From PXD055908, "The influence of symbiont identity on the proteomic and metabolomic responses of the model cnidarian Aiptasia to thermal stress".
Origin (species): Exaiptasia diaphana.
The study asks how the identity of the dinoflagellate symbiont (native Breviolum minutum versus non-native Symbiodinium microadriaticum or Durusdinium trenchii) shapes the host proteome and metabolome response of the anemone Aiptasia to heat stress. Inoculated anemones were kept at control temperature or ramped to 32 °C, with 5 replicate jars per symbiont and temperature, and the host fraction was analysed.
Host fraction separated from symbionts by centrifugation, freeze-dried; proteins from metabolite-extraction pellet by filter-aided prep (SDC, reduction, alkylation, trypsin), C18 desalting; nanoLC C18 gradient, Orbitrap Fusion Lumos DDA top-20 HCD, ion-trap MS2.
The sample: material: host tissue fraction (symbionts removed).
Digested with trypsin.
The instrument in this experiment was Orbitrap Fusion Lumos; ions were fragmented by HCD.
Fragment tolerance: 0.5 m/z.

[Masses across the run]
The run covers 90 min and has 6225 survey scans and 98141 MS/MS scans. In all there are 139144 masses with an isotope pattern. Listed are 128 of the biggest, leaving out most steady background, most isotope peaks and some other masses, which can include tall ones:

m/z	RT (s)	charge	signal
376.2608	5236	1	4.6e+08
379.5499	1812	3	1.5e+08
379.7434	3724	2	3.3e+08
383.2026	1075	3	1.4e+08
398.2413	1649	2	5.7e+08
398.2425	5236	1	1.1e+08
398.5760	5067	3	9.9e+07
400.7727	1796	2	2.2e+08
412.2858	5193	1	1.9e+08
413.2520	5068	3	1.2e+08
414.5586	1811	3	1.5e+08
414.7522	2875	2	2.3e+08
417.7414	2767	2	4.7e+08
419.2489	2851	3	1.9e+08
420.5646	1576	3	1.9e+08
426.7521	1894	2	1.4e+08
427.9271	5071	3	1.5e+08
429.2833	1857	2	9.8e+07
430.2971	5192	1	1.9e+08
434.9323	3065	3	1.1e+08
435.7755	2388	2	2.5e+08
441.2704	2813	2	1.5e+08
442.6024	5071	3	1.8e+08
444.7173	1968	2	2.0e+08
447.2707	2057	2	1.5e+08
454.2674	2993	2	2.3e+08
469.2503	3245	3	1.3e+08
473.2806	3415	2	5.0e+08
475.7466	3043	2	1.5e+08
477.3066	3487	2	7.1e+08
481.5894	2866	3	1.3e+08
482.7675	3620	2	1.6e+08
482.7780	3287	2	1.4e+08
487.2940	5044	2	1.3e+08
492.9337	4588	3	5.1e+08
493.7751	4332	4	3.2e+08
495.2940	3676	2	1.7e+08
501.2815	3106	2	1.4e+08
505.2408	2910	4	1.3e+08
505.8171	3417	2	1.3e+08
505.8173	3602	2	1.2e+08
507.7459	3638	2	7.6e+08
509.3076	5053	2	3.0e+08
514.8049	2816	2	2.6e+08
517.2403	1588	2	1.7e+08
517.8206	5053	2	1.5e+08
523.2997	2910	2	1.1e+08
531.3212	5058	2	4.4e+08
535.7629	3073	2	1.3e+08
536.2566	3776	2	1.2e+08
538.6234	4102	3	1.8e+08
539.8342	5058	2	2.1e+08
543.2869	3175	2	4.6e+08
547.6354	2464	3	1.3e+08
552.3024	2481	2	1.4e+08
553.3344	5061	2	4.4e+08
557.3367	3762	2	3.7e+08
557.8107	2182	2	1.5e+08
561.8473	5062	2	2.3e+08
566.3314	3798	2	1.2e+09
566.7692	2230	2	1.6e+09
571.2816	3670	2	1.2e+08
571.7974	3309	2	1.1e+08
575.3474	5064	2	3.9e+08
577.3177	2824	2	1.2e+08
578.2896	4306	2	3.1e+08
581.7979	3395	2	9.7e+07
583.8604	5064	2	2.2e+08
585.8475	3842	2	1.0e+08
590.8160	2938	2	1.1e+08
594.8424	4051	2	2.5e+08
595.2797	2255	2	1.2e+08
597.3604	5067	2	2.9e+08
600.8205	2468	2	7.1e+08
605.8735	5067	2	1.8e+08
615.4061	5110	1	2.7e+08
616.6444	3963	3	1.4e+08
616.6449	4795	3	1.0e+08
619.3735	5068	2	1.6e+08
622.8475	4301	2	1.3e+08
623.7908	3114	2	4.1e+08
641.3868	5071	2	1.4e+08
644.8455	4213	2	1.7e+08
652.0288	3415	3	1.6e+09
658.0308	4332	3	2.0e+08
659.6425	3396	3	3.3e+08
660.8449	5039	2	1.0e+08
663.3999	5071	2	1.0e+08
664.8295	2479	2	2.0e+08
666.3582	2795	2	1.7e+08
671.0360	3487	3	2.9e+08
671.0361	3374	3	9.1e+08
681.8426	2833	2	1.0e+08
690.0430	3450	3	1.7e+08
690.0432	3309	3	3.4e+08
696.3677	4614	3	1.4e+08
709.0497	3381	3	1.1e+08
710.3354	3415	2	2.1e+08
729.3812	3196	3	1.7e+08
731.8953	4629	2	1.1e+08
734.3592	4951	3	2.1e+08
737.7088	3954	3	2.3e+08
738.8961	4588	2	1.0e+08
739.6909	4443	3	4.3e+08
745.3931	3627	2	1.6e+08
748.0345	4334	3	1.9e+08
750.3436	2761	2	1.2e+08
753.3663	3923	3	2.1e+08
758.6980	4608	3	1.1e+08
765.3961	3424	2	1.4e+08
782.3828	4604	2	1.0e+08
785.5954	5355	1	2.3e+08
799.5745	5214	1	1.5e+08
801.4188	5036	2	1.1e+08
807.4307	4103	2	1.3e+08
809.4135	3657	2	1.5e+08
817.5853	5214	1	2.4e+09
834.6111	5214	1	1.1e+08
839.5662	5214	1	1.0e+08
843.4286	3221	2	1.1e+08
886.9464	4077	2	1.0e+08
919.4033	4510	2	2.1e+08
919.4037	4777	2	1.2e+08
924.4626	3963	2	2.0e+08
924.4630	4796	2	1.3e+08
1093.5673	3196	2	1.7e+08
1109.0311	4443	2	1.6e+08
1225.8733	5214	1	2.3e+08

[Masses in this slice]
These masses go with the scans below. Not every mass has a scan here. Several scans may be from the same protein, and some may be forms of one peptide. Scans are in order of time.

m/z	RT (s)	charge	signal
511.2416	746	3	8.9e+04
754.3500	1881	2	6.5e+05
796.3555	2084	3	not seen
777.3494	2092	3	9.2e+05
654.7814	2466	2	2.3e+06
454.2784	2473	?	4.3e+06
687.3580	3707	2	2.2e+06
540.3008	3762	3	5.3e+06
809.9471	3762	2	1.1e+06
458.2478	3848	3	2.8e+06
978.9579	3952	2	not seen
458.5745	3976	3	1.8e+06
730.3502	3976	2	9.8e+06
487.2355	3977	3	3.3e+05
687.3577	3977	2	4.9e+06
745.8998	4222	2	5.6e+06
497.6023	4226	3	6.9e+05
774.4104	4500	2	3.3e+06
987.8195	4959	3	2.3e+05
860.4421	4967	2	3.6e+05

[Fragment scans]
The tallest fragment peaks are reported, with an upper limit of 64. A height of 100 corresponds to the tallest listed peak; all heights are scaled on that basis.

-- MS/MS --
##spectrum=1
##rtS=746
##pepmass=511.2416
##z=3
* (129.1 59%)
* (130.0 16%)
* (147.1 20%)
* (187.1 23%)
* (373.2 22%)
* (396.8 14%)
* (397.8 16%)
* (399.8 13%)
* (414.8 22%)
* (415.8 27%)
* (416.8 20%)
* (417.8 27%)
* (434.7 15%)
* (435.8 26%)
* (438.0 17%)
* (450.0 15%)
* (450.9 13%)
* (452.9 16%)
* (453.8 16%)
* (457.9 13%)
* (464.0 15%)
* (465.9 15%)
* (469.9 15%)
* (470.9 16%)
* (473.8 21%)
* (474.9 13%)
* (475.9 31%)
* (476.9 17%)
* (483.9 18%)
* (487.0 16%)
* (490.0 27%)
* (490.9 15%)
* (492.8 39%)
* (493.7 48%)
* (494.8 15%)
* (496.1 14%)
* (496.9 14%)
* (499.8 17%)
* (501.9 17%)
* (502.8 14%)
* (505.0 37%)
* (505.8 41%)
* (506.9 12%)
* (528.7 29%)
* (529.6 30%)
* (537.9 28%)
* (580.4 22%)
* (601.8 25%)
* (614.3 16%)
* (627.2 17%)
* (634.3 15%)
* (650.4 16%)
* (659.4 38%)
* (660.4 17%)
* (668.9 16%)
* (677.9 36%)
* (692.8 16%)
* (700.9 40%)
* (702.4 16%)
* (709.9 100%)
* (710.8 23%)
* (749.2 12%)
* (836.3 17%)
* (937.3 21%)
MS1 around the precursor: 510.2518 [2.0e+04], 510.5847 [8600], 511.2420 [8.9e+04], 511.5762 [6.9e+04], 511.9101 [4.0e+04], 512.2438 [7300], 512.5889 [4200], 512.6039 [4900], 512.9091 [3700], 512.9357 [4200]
Proposed sequence: LTDKHTSDM[Oxidation]NPEK
Est. probability: 99%
Ions assigned: y(1)-H2O+ (129.1) | y(1)+ (147.1) | a(2)+ or y(3)++ (187.1) | y(3)+ (373.2) | b(8)++ (450.0) | y(9)++ (537.9) | b(10)++ (580.4) | y(10)++ (601.8) | y(5)+ (634.3) | y(11)++ (659.4) | y(12)-H2O++ (700.9) | y(12)++ (709.9) | y(6)+ (749.2) | y(7)+ (836.3) | y(8)+ (937.3)

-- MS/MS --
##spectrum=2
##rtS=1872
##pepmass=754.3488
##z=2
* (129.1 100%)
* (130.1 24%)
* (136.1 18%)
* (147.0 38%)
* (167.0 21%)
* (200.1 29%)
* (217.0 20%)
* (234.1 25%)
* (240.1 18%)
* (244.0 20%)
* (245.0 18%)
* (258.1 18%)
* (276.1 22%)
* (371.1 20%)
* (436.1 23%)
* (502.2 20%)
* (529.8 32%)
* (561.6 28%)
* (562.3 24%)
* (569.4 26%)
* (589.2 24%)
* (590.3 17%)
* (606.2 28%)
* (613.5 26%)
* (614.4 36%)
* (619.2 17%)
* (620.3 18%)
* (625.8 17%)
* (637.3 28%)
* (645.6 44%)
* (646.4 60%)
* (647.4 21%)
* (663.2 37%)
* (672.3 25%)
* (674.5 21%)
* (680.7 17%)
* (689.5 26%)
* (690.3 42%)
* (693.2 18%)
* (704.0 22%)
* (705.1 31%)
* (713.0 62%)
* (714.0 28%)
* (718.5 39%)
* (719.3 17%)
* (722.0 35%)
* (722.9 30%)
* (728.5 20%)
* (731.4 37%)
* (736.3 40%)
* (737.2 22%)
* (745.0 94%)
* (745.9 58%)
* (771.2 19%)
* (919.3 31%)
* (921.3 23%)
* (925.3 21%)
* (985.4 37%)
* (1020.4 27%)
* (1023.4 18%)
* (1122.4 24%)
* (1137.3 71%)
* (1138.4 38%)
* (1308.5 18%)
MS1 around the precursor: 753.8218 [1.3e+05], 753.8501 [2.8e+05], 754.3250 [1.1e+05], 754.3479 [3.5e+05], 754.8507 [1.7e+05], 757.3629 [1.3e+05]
Proposed sequence: AKGNPDFDNIC[Carbamidomethyl]EK
Est. probability: 99%
Ions assigned: y(1)-H2O+ (129.1) | y(1)+ (147.0) | b(2)+ (200.1) | b(3)-NH3+ (240.1) | y(2)-H2O+ (258.1) | y(2)+ (276.1) | b(4)+ (371.1) | y(3)+ (436.1) | y(9)++ (569.4) | y(5)+ (663.2) | precursor-H2O++ (745.0) | y(7)+ (925.3) | y(8)-NH3+ (1023.4) | y(9)+ (1137.3) | y(9)+ 13C (1138.4) | y(11)+ (1308.5)

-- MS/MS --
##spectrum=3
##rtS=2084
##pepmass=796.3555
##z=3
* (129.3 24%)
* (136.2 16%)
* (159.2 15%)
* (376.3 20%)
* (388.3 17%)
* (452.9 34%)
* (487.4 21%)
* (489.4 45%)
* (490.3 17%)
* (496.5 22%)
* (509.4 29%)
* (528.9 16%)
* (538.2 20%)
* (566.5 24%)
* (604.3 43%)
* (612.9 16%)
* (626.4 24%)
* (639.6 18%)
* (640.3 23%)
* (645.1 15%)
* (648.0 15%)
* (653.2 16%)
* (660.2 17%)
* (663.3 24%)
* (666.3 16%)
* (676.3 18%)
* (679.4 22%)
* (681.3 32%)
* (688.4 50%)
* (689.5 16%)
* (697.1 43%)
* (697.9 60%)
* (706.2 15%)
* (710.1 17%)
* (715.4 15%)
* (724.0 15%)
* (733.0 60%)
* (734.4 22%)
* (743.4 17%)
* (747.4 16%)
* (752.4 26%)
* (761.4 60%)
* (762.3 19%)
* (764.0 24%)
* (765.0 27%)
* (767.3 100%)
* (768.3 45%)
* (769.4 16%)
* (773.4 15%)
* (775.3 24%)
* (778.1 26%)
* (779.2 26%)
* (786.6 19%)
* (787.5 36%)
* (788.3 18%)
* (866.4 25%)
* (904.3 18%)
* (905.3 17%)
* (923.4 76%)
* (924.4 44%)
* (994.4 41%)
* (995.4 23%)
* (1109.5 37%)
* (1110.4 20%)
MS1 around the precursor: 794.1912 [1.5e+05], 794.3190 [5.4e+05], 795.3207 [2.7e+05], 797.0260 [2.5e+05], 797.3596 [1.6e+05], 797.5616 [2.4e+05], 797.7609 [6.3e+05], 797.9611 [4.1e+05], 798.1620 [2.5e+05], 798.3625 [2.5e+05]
Proposed sequence: [Carbamidomethyl]-GIHGEHSESTGEDAGVYDISNR
Est. probability: 20%
Alternatives: GIH[Carbamidomethyl]GEHSESTGEDAGVYDISNR 20%; GIHGEH[Carbamidomethyl]SESTGEDAGVYDISNR 20%; GIHGE[Carbamidomethyl]HSESTGEDAGVYDISNR 10%; something else 30%
Positional isomers that this scan does not fully resolve.
Ions assigned (best match): y(3)+ (376.3) | b(7)++ (388.3) | b(8)++ (452.9) | y(5)+ (604.3) | a(6)+ (660.2) | b(6)+ or b(13)-H2O++ (688.4) | b(13)++ (697.1) | b(14)++ (733.0) | b(15)-H2O++ or y(21)-H2O+++ (752.4) | b(15)++ (761.4) | y(6)+ (767.3) | y(6)+ 13C (768.3) | b(7)+ (775.3) | y(7)+ (866.4) | b(8)+ (904.3) | y(8)+ (923.4) | y(8)+ 13C (924.4) | y(9)+ (994.4) | y(9)+ 13C (995.4) | y(10)+ (1109.5) | y(10)+ 13C (1110.4)

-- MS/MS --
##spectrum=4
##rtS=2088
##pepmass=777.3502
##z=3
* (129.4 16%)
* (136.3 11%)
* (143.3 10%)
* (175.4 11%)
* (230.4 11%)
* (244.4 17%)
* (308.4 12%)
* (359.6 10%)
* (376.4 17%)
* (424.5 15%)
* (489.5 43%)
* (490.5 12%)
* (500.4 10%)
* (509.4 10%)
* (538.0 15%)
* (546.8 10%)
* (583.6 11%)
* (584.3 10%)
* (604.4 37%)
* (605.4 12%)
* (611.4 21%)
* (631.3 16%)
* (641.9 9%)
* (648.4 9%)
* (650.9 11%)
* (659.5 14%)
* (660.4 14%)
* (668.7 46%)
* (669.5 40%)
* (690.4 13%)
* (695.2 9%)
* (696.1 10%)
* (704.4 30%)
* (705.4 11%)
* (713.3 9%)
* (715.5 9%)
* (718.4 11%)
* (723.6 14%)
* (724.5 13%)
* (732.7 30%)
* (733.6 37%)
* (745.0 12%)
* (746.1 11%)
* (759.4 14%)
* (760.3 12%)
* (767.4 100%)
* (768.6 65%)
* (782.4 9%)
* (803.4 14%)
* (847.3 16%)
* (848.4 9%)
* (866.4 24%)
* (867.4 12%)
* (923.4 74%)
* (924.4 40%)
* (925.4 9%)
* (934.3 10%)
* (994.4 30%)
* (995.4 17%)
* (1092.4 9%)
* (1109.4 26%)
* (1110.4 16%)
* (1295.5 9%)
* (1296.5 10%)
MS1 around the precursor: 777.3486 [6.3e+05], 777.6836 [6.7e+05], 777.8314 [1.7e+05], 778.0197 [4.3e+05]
Proposed sequence: GIHGEHSESTGEDAGVYDISNR
Est. probability: 99%
Ions assigned: b(7)++ (359.6) | y(3)+ (376.4) | b(8)++ (424.5) | y(4)+ (489.5) | y(4)+ 13C (490.5) | b(11)++ (546.8) | y(5)+ (604.4) | y(5)+ 13C (605.4) | b(12)++ (611.4) | b(6)+ (631.3) | y(12)++ (648.4) | b(13)++ (668.7) | b(14)++ (704.4) | b(7)+ (718.4) | b(15)++ (732.7) | y(6)+ (767.4) | b(16)++ (782.4) | b(8)+ (847.3) | b(8)+ 13C (848.4) | y(7)+ (866.4) | y(7)+ 13C (867.4) | y(8)+ (923.4) | y(8)+ 13C (924.4) | b(9)+ (934.3) | y(9)+ (994.4) | y(9)+ 13C (995.4) | b(11)+ (1092.4) | y(10)+ (1109.4) | y(10)+ 13C (1110.4) | y(12)+ (1295.5)

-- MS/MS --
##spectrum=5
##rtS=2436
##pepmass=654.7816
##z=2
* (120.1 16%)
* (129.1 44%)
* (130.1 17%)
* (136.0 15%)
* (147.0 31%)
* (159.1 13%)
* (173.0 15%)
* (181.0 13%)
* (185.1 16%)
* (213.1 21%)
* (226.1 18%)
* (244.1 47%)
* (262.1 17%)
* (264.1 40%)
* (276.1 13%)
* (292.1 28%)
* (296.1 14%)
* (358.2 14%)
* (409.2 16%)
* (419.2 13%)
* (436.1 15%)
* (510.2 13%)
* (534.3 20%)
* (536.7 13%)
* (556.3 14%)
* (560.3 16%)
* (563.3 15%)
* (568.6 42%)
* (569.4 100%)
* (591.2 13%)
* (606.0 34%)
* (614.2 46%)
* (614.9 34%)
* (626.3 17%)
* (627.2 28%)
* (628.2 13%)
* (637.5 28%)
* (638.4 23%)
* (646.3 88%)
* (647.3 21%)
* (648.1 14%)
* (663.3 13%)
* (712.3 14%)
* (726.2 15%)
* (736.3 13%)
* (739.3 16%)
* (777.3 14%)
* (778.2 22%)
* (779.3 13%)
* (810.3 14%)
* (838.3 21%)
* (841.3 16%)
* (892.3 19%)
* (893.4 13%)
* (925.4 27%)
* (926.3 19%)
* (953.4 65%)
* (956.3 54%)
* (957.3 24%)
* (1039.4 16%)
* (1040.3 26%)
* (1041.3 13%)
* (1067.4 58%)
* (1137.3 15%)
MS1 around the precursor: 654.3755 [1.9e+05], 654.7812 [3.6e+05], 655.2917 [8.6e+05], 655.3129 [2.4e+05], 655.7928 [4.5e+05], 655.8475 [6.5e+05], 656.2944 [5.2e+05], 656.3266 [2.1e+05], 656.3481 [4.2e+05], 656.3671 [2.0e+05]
Compared with scan 2, the neutral mass is about 199.13 Da lighter. Recurring here: that scan's y(1)+, y(2)+, y(3)+, y(5)+, y(7)+, y(9)+ and y(9)++.
Proposed sequence: GNPDFDNIC[Carbamidomethyl]EK
Est. probability: 99%
Ions assigned: immonium F (120.1) | y(1)-H2O+ (129.1) | y(1)+ (147.0) | y(2)+ (276.1) | y(3)+ (436.1) | y(9)++ (569.4) | y(10)++ (626.3) | y(5)+ (663.3) | y(6)+ (778.2) | y(6)+ 13C (779.3) | y(7)+ (925.4) | y(7)+ 13C (926.3) | y(8)+ (1040.3) | y(8)+ 13C (1041.3) | y(9)+ (1137.3)

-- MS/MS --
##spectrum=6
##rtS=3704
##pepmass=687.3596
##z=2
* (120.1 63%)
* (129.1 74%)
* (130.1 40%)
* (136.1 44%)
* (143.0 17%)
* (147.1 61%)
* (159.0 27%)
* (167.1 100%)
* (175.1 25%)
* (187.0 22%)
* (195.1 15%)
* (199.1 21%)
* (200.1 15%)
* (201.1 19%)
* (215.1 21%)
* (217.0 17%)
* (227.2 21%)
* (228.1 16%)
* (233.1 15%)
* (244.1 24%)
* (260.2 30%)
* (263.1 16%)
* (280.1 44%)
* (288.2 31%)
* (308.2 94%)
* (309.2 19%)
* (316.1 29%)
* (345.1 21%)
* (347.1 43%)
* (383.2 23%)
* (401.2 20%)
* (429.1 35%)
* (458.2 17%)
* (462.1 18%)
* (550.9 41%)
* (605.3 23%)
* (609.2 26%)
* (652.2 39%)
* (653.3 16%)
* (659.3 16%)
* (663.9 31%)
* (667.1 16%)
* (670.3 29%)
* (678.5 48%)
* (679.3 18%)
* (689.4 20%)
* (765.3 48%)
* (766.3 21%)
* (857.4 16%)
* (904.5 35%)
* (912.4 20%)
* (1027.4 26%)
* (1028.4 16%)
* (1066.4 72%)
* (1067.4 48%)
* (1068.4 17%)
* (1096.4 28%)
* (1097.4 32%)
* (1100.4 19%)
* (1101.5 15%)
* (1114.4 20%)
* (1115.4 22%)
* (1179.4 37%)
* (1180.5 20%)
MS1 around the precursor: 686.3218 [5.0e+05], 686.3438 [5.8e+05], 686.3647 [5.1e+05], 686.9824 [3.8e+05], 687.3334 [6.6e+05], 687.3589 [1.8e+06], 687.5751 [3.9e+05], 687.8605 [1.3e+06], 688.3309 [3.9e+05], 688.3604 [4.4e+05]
Proposed sequence: H[Carbamidomethyl]LSQEIFDSLK
Est. probability: 85%
Alternatives: something else 15%
Ions assigned: immonium F (120.1) | y(1)-H2O+ (129.1) | y(1)+ (147.1) | a(1)+ (167.1) | y(2)+ (260.2) | a(2)+ (280.1) | b(2)+ (308.2) | y(3)+ (347.1) | b(6)++ (383.2) | y(4)+ (462.1) | y(5)+ (609.2) | b(5)+ (652.2) | b(5)+ 13C (653.3) | precursor-H2O++ (678.5) | b(6)+ (765.3) | b(6)+ 13C (766.3) | b(7)+ (912.4) | b(8)+ (1027.4) | b(8)+ 13C (1028.4) | y(9)+ (1066.4) | y(9)+ 13C (1067.4) | b(9)-H2O+ (1096.4) | b(9)-NH3+ (1097.4) | b(9)+ (1114.4) | y(10)+ (1179.4) | y(10)+ 13C (1180.5)

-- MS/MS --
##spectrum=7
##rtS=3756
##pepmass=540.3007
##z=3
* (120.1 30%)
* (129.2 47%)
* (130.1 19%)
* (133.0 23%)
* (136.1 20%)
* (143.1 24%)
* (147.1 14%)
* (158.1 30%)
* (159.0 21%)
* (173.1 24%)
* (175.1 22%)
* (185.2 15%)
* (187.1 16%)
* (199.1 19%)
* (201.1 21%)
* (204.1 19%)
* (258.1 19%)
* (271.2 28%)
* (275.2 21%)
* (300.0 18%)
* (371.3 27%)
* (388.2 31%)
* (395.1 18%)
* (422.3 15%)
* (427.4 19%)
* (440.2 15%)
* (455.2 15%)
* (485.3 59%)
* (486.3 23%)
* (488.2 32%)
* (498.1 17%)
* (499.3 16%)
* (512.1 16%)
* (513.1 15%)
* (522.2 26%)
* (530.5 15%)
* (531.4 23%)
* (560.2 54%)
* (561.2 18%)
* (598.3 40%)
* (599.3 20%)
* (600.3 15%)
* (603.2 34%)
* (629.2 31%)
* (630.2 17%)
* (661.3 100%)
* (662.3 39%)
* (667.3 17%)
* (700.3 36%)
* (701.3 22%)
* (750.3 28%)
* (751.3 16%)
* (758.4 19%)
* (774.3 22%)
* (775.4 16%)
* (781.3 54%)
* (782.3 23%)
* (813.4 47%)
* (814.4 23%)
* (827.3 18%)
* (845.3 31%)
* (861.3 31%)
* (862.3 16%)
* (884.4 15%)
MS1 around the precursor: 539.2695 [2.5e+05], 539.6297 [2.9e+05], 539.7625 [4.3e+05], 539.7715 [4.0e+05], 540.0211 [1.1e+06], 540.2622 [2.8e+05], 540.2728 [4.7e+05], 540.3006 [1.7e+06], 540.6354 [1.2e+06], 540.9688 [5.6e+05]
Proposed sequence: KVTGVLC[Carbamidomethyl]SLTGDLAGK
Est. probability: 99%
Ions assigned: y(1)+ (147.1) | y(2)+ (204.1) | y(3)-NH3+ (258.1) | y(3)+ (275.2) | y(4)+ (388.2) | b(5)+ (485.3) | b(5)+ 13C (486.3) | b(10)++ (530.5) | y(6)+ (560.2) | y(6)+ 13C (561.2) | b(6)+ (598.3) | b(6)+ 13C (599.3) | y(7)+ (661.3) | y(7)+ 13C (662.3) | b(7)+ (758.4) | y(8)+ (774.3) | b(8)+ (845.3) | y(9)+ (861.3) | y(9)+ 13C (862.3)

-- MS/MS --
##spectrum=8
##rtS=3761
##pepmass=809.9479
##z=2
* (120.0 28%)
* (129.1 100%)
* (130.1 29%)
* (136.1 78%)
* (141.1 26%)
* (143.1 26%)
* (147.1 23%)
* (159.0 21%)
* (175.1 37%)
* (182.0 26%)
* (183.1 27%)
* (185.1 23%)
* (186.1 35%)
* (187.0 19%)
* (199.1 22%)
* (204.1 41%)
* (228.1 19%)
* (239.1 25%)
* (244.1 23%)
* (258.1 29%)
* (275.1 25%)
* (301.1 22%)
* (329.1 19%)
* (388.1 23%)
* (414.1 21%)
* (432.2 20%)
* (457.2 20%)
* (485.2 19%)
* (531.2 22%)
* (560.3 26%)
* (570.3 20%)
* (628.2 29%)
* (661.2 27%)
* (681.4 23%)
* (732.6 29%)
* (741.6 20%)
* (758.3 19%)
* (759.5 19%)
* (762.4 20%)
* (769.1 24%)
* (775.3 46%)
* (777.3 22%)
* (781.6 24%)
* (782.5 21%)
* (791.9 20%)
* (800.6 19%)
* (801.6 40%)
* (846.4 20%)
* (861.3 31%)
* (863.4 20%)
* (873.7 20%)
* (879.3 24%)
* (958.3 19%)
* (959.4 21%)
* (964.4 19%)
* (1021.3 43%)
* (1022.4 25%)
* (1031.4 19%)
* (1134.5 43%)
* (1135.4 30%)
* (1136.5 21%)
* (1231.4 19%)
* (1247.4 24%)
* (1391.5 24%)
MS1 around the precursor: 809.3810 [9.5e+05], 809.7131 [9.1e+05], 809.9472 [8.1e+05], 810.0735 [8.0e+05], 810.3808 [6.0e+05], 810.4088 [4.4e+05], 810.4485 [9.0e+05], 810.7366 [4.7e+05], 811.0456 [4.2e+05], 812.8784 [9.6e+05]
The same neutral mass as scan 7, at another charge and at about the same time. The peaks in common include that scan's b(7)+, y(1)+, y(2)+, y(3)+, y(4)+, y(6)+, y(7)+ and y(9)+.
Proposed sequence: KVTGVLC[Carbamidomethyl]SLTGDLAGK
Est. probability: 99%
Ions assigned: y(1)-H2O+ or y(3)-H2O++ (129.1) | y(1)+ (147.1) | y(2)-H2O+ (186.1) | y(2)+ (204.1) | b(2)+ (228.1) | y(3)-NH3+ (258.1) | y(3)+ (275.1) | a(3)+ (301.1) | b(3)+ (329.1) | y(4)+ (388.1) | a(5)+ (457.2) | b(5)+ (485.2) | y(6)+ (560.3) | a(6)+ (570.3) | y(7)+ (661.2) | b(7)+ (758.3) | y(9)+ (861.3) | b(9)+ (958.3) | y(10)+ (1021.3) | y(10)+ 13C (1022.4) | y(11)+ (1134.5) | y(11)+ 13C (1135.4) | b(12)+ (1231.4) | y(14)+ (1391.5)

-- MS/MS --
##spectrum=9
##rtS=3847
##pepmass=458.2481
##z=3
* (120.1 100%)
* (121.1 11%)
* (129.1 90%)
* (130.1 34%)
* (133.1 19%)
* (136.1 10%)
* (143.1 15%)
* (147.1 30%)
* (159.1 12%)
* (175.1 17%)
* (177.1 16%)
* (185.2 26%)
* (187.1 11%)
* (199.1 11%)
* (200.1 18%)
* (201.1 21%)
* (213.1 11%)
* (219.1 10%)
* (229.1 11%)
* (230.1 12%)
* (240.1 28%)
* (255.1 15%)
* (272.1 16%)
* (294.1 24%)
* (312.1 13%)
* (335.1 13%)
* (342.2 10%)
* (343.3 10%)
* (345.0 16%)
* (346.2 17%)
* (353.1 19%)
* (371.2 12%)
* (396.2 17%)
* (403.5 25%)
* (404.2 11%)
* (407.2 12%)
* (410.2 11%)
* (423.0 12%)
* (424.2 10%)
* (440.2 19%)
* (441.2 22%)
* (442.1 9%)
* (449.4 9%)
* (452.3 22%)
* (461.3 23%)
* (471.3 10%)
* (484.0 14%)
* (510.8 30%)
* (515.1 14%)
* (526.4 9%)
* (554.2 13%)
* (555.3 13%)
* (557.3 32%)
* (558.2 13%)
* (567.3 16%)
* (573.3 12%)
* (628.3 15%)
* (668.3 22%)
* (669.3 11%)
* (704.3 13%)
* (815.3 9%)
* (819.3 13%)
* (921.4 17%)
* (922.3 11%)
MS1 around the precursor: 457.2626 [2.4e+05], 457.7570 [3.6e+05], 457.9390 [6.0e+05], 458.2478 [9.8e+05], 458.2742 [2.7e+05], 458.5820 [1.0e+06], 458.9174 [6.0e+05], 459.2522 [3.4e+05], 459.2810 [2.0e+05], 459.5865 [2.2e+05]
Proposed sequence: [Gln->pyro-Glu]-QKLVDDHFLFK
Est. probability: 99%
Ions assigned: immonium F (120.1) | y(1)-H2O+ (129.1) | y(1)+ (147.1) | b(3)++ (177.1) | b(2)+ (240.1) | y(2)+ (294.1) | y(5)++ (346.2) | b(3)+ (353.1) | y(3)+ (407.2) | b(7)++ (410.2) | b(4)+ (452.3) | y(7)++ (461.3) | b(8)++ (484.0) | y(8)++ (510.8) | y(4)+ (554.2) | b(5)+ or y(9)++ (567.3) | b(7)+ (819.3) | y(7)+ (921.4) | y(7)+ 13C (922.3)

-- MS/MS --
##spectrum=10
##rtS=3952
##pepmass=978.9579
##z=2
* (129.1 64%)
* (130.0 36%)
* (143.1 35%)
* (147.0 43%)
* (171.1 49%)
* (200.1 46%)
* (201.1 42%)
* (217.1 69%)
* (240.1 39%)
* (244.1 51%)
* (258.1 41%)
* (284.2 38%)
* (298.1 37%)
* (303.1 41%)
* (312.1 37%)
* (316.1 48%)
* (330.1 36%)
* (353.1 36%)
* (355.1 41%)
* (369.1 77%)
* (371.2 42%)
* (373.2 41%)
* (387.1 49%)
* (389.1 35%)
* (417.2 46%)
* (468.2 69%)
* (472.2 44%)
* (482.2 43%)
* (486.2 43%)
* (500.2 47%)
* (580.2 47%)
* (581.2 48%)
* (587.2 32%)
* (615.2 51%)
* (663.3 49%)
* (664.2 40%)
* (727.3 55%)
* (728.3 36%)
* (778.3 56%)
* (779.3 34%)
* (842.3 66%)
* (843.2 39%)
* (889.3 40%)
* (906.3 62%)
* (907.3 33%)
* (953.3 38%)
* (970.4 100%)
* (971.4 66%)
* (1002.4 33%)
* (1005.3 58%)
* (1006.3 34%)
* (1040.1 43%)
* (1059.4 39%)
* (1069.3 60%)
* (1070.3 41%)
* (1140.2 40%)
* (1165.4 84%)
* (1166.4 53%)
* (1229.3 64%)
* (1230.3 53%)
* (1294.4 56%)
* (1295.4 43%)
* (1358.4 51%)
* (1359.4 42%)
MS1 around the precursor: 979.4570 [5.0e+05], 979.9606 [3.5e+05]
Proposed sequence: LGLSEVEC[Carbamidomethyl]VQDM[Oxidation]YNGVK
Est. probability: 99%
Ions assigned: a(2)+ (143.1) | y(1)+ (147.0) | b(2)+ (171.1) | b(3)+ (284.2) | y(3)+ (303.1) | b(4)-H2O+ (353.1) | b(4)+ (371.2) | y(4)+ (417.2) | b(5)-H2O+ (482.2) | b(5)+ (500.2) | y(5)+ (580.2) | b(6)-H2O+ (581.2) | y(10)++ (615.2) | y(6)+ (727.3) | y(7)+ (842.3) | y(7)+ 13C (843.2) | y(8)+ (970.4) | y(8)+ 13C (971.4) | y(9)+ (1069.3) | y(9)+ 13C (1070.3) | y(10)+ (1229.3) | y(10)+ 13C (1230.3) | y(11)+ (1358.4) | y(11)+ 13C (1359.4)

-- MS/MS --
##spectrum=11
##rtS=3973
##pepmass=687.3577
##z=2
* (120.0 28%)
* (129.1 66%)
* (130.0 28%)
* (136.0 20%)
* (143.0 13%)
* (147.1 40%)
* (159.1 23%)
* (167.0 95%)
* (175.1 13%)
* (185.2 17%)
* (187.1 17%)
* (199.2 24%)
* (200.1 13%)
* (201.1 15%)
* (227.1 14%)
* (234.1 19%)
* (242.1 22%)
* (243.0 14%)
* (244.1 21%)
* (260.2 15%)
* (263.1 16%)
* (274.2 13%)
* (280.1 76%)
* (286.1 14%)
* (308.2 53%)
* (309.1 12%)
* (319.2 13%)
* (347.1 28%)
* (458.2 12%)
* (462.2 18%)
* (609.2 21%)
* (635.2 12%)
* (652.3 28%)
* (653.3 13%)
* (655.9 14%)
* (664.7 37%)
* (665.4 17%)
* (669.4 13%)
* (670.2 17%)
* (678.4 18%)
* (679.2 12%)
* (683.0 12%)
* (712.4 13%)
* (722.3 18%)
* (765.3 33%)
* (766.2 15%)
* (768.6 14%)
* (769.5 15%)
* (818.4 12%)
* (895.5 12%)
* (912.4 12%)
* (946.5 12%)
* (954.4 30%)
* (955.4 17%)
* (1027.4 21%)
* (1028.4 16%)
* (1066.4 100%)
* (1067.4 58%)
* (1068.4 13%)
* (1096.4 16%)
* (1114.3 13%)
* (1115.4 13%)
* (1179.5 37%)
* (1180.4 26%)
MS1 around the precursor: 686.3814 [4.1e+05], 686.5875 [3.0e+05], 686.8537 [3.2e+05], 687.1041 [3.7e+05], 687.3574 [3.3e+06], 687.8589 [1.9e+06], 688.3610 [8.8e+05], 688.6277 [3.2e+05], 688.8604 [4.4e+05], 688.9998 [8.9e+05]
Same precursor as scan 6, but 4 min later. Recurring here: scan 6's b(9)+, y(1)+, y(2)+, y(3)+, y(4)+, y(5)+, y(9)+ and y(10)+.
Proposed sequence: H[Carbamidomethyl]LSQEIFDSLK
Est. probability: 85%
Alternatives: something else 15%
Ions assigned: immonium F (120.0) | y(1)-H2O+ (129.1) | y(1)+ (147.1) | a(1)+ (167.0) | y(2)-H2O+ (242.1) | y(2)+ (260.2) | a(2)+ (280.1) | b(2)+ (308.2) | y(3)+ (347.1) | y(4)+ (462.2) | y(5)+ (609.2) | b(5)-NH3+ (635.2) | b(5)+ (652.3) | b(5)+ 13C (653.3) | precursor-H2O++ (678.4) | y(6)+ (722.3) | b(6)+ (765.3) | b(6)+ 13C (766.2) | b(7)+ (912.4) | b(8)+ (1027.4) | b(8)+ 13C (1028.4) | y(9)+ (1066.4) | y(9)+ 13C (1067.4) | b(9)-H2O+ (1096.4) | b(9)+ (1114.3) | y(10)+ (1179.5) | y(10)+ 13C (1180.4)

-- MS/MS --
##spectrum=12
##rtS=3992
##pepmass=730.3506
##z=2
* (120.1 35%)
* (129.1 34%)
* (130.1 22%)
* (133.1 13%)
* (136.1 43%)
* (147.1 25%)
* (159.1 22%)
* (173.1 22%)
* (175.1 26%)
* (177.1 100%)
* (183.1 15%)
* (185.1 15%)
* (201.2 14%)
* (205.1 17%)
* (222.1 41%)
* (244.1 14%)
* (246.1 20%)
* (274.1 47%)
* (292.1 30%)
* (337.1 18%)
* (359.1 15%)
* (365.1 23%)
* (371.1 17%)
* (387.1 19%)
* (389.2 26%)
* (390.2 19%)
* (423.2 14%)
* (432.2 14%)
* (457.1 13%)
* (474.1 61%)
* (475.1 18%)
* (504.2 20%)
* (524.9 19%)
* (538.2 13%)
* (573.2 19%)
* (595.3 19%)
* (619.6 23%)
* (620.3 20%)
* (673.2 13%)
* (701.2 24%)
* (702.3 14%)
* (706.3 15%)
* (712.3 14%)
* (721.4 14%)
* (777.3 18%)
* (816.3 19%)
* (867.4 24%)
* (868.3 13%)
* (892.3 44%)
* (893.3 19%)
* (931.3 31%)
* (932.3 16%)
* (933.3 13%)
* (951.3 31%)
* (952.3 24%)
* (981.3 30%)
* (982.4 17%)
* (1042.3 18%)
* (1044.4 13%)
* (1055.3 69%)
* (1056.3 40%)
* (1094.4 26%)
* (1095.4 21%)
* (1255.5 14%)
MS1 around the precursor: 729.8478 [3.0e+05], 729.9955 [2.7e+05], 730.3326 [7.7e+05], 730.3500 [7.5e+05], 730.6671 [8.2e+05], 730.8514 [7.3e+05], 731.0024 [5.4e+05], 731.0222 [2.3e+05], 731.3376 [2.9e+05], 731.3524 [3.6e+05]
Proposed sequence: GFSIYDC[Carbamidomethyl]INSGVK
Est. probability: 99%
Ions assigned: immonium F (120.1) | y(1)-H2O+ (129.1) | immonium Y (136.1) | y(1)+ (147.1) | a(2)+ (177.1) | b(2)+ (205.1) | y(2)+ (246.1) | b(3)-H2O+ (274.1) | b(3)+ (292.1) | b(4)-H2O+ (387.1) | y(7)++ (389.2) | y(5)+ (504.2) | precursor-H2O++ (721.4) | y(7)+ (777.3) | y(8)+ (892.3) | y(8)+ 13C (893.3) | y(9)+ (1055.3) | y(9)+ 13C (1056.3) | y(11)+ (1255.5)

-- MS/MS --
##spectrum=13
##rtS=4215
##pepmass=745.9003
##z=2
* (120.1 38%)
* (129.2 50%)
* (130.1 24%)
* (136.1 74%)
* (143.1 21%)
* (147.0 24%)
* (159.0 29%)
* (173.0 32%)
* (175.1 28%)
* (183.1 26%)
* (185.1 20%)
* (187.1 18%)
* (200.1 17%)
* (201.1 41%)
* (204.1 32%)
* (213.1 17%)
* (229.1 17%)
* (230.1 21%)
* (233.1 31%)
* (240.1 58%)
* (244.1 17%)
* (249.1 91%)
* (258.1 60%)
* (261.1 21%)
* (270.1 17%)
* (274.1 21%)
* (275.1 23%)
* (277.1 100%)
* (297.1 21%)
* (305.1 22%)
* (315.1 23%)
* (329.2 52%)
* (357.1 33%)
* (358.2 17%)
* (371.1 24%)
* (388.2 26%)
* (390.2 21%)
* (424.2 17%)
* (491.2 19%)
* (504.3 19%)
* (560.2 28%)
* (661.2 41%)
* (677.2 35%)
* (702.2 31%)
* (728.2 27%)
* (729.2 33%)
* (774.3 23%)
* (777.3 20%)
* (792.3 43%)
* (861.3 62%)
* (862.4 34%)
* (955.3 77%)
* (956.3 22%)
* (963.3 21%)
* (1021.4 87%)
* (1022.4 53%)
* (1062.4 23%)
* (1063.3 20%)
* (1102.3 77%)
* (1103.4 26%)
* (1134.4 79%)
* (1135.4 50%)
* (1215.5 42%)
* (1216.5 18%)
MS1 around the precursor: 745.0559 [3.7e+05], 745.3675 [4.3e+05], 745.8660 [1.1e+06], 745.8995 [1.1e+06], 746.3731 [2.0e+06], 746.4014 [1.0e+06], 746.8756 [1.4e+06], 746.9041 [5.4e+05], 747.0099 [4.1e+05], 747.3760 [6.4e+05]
Against scan 7, the neutral mass is about 128.09 Da lighter. Shared peaks include that scan's y(1)+, y(2)+, y(3)+, y(4)+, y(6)+, y(7)+, y(8)+ and y(9)+. Shifted by that mass: that scan's b(5)+ to 357.1 (b(4)+ here).
Proposed sequence: VTGVLC[Carbamidomethyl]SLTGDLAGK
Est. probability: 99%
Ions assigned: y(1)+ (147.0) | a(2)+ (173.0) | b(2)-H2O+ (183.1) | y(2)-NH3+ (187.1) | b(2)+ (201.1) | y(2)+ (204.1) | a(3)+ (230.1) | b(3)-H2O+ (240.1) | b(3)+ (258.1) | y(3)+ (275.1) | b(4)+ (357.1) | y(4)-NH3+ (371.1) | y(4)+ (388.2) | y(6)+ (560.2) | y(7)+ (661.2) | y(8)+ (774.3) | y(9)+ (861.3) | y(9)+ 13C (862.4) | y(10)+ (1021.4) | y(10)+ 13C (1022.4) | y(11)+ (1134.4) | y(11)+ 13C (1135.4)

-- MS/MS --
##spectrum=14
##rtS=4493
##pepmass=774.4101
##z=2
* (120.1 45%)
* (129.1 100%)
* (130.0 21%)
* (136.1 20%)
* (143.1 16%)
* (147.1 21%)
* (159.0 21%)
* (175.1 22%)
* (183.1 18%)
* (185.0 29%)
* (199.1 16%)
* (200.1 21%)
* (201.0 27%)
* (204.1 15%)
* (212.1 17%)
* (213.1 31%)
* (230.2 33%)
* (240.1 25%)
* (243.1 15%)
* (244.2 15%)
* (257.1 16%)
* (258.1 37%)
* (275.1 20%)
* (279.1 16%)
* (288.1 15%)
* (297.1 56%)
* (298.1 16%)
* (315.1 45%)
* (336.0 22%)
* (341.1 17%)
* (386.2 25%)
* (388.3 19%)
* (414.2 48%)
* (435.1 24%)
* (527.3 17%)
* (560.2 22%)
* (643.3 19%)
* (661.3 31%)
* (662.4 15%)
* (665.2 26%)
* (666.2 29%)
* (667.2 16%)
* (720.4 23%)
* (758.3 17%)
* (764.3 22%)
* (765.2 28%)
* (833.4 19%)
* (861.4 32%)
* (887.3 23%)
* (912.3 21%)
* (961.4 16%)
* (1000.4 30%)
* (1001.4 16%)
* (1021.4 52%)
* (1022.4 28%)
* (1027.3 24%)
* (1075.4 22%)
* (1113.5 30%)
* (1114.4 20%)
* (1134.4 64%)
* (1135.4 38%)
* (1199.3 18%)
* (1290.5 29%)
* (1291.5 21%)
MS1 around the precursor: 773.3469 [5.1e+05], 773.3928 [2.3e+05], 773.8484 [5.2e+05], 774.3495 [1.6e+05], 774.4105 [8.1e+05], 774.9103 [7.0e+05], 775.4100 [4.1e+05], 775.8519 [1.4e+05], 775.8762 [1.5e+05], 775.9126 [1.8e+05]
Compared with scan 13, the neutral mass is about 57.02 Da heavier. Shared peaks include that scan's y(2)+, y(3)+, y(4)+, y(6)+, y(7)+, y(9)+, y(10)+ and y(11)+. Shifted by that mass: scan 13's b(2)+ to 258.1, b(3)+ to 315.1, b(4)+ to 414.2.
Proposed sequence: [Carbamidomethyl]-VTGVLC[Carbamidomethyl]SLTGDLAGK
Est. probability: 70%
Alternatives: something else 30%
Ions assigned: a(1)+ or y(1)-H2O+ (129.1) | y(1)+ (147.1) | y(2)+ (204.1) | a(2)+ (230.2) | b(2)-H2O+ (240.1) | y(3)-H2O+ (257.1) | b(2)+ (258.1) | y(3)+ (275.1) | b(3)-H2O+ (297.1) | b(3)+ (315.1) | a(4)+ (386.2) | y(4)+ (388.3) | b(4)+ (414.2) | b(5)+ (527.3) | y(6)+ (560.2) | y(7)-H2O+ (643.3) | y(7)+ (661.3) | y(7)+ 13C (662.4) | precursor-H2O++ (765.2) | y(9)+ (861.4) | b(8)+ (887.3) | y(10)+ (1021.4) | y(10)+ 13C (1022.4) | y(11)+ (1134.4) | y(11)+ 13C (1135.4) | y(13)+ (1290.5) | y(13)+ 13C (1291.5)

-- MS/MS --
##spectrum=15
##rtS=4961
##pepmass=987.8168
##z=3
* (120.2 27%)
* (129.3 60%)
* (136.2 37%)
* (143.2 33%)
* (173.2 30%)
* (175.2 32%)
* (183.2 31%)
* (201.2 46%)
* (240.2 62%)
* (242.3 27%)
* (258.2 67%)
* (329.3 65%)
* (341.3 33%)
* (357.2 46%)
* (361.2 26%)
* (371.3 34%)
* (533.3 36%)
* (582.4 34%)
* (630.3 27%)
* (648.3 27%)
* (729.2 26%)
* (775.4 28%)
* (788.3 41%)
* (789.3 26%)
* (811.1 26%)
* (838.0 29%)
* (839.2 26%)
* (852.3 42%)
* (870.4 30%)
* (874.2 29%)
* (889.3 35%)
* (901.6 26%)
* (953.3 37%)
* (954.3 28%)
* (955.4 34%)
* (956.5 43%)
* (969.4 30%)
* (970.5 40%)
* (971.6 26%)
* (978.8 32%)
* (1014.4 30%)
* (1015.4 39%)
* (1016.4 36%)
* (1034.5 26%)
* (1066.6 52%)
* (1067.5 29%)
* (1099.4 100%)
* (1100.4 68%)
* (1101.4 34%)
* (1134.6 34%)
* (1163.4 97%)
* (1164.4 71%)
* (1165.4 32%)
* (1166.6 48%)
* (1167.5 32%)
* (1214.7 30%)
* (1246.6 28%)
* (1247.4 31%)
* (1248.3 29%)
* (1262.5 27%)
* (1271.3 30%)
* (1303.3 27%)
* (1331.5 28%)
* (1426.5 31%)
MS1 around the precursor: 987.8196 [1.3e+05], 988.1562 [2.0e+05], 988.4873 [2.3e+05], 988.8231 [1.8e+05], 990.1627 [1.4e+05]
Compared with scan 13, this peptide measures about 1470.64 Da heavier. Shared peaks include scan 13's b(2)+, b(3)+ and b(4)+.
Proposed sequence: VTGVLC[Carbamidomethyl]SLTGDLAGKYYPLTGM[Oxidation]DEQTR
Est. probability: 99%
Ions assigned: immonium Y (136.2) | a(2)+ (173.2) | y(1)+ (175.2) | b(2)+ (201.2) | b(3)+ (258.2) | b(4)+ (357.2) | y(4)+ (533.3) | b(6)+ (630.3) | y(5)+ (648.3) | y(14)++ (838.0) | y(7)+ (852.3) | y(8)+ (953.3) | y(8)+ 13C (954.3) | y(9)+ or y(19)++ (1066.6) | y(10)+ (1163.4) | y(10)+ 13C (1164.4) | y(21)++ (1166.6) | y(22)++ (1246.6) | y(23)++ (1303.3)

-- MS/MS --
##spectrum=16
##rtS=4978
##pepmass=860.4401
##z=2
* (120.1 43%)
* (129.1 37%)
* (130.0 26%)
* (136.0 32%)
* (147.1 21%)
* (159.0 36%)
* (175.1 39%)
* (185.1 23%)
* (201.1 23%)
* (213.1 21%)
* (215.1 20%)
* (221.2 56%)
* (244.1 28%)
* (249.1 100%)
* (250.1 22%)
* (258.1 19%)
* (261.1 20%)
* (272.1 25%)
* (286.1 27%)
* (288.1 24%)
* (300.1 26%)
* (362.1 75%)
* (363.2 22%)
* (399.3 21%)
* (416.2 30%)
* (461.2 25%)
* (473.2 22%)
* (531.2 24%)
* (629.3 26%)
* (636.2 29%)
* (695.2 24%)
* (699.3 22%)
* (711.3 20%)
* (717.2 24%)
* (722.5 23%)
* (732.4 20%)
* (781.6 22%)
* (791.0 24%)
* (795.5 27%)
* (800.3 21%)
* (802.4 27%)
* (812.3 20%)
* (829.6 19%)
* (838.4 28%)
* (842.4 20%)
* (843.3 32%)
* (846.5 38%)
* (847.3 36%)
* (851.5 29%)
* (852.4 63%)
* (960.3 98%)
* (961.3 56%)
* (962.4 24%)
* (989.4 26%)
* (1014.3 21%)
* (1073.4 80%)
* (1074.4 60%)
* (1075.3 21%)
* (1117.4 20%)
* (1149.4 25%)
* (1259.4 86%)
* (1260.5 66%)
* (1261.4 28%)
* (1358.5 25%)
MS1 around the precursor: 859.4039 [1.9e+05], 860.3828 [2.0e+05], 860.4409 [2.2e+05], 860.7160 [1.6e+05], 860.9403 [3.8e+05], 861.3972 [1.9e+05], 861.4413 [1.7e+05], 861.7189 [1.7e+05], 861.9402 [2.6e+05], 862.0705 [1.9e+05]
Proposed sequence: TFLVWINEE[Carbamidomethyl]DQLR
Est. probability: 65%
Alternatives: something else 35%
Ions assigned: immonium F (120.1) | immonium W (159.0) | y(1)+ (175.1) | a(2)+ (221.2) | b(2)+ (249.1) | y(2)+ (288.1) | b(3)+ (362.1) | b(3)+ 13C (363.2) | y(3)-NH3+ (399.3) | y(3)+ (416.2) | b(4)+ (461.2) | y(4)+ (531.2) | b(5)-H2O+ (629.3) | y(5)-H2O+ (699.3) | y(5)+ (717.2) | y(6)+ (846.5) | precursor-H2O++ (851.5) | y(7)+ (960.3) | y(7)+ 13C (961.3) | y(8)+ (1073.4) | y(8)+ 13C (1074.4) | y(9)+ (1259.4) | y(9)+ 13C (1260.5) | y(10)+ (1358.5)

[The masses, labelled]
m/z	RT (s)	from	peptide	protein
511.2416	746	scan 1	LTDKHTSDM[Oxidation]NPEK	Arginine kinase (A0A913WVJ4)
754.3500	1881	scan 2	AKGNPDFDNIC[Carbamidomethyl]EK	Arginine kinase (A0A913WVJ4)
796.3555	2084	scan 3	[Carbamidomethyl]-GIHGEHSESTGEDAGVYDISNR (only a guess)	Arginine kinase (A0A913WVJ4), if the peptide is right
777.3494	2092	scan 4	GIHGEHSESTGEDAGVYDISNR	Arginine kinase (A0A913WVJ4)
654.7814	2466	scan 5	GNPDFDNIC[Carbamidomethyl]EK	Arginine kinase (A0A913WVJ4)
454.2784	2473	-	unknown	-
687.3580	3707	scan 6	H[Carbamidomethyl]LSQEIFDSLK	Arginine kinase (A0A913WVJ4)
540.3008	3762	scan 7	KVTGVLC[Carbamidomethyl]SLTGDLAGK	Arginine kinase (A0A913WVJ4)
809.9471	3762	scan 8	KVTGVLC[Carbamidomethyl]SLTGDLAGK	Arginine kinase (A0A913WVJ4)
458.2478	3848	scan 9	[Gln->pyro-Glu]-QKLVDDHFLFK	Arginine kinase (A0A913WVJ4)
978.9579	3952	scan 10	LGLSEVEC[Carbamidomethyl]VQDM[Oxidation]YNGVK	Arginine kinase (A0A913WVJ4)
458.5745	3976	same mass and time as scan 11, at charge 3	H[Carbamidomethyl]LSQEIFDSLK	Arginine kinase (A0A913WVJ4)
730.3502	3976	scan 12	GFSIYDC[Carbamidomethyl]INSGVK	Arginine kinase (A0A913WVJ4)
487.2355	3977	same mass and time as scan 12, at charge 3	GFSIYDC[Carbamidomethyl]INSGVK	Arginine kinase (A0A913WVJ4)
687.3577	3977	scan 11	H[Carbamidomethyl]LSQEIFDSLK	Arginine kinase (A0A913WVJ4)
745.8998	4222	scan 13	VTGVLC[Carbamidomethyl]SLTGDLAGK	Arginine kinase (A0A913WVJ4)
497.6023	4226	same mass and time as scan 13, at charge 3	VTGVLC[Carbamidomethyl]SLTGDLAGK	Arginine kinase (A0A913WVJ4)
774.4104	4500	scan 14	[Carbamidomethyl]-VTGVLC[Carbamidomethyl]SLTGDLAGK (uncertain)	Arginine kinase (A0A913WVJ4), if the peptide is right
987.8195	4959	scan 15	VTGVLC[Carbamidomethyl]SLTGDLAGKYYPLTGM[Oxidation]DEQTR	Arginine kinase (A0A913WVJ4)
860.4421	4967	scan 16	TFLVWINEE[Carbamidomethyl]DQLR (uncertain)	Arginine kinase (A0A913WVJ4), if the peptide is right

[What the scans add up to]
- Scans 1, 2, 4, 5, 6, 7, 8, 9, 10, 11, 12, 13 and 15: 11 peptides of Arginine kinase (A0A913WVJ4). These scans cover residues 294-306, 313-334, 337-353, 386-396, 403-415, 451-463 and 507-545 of its 713 residues. Scans 3, 14 and 16 may belong here too.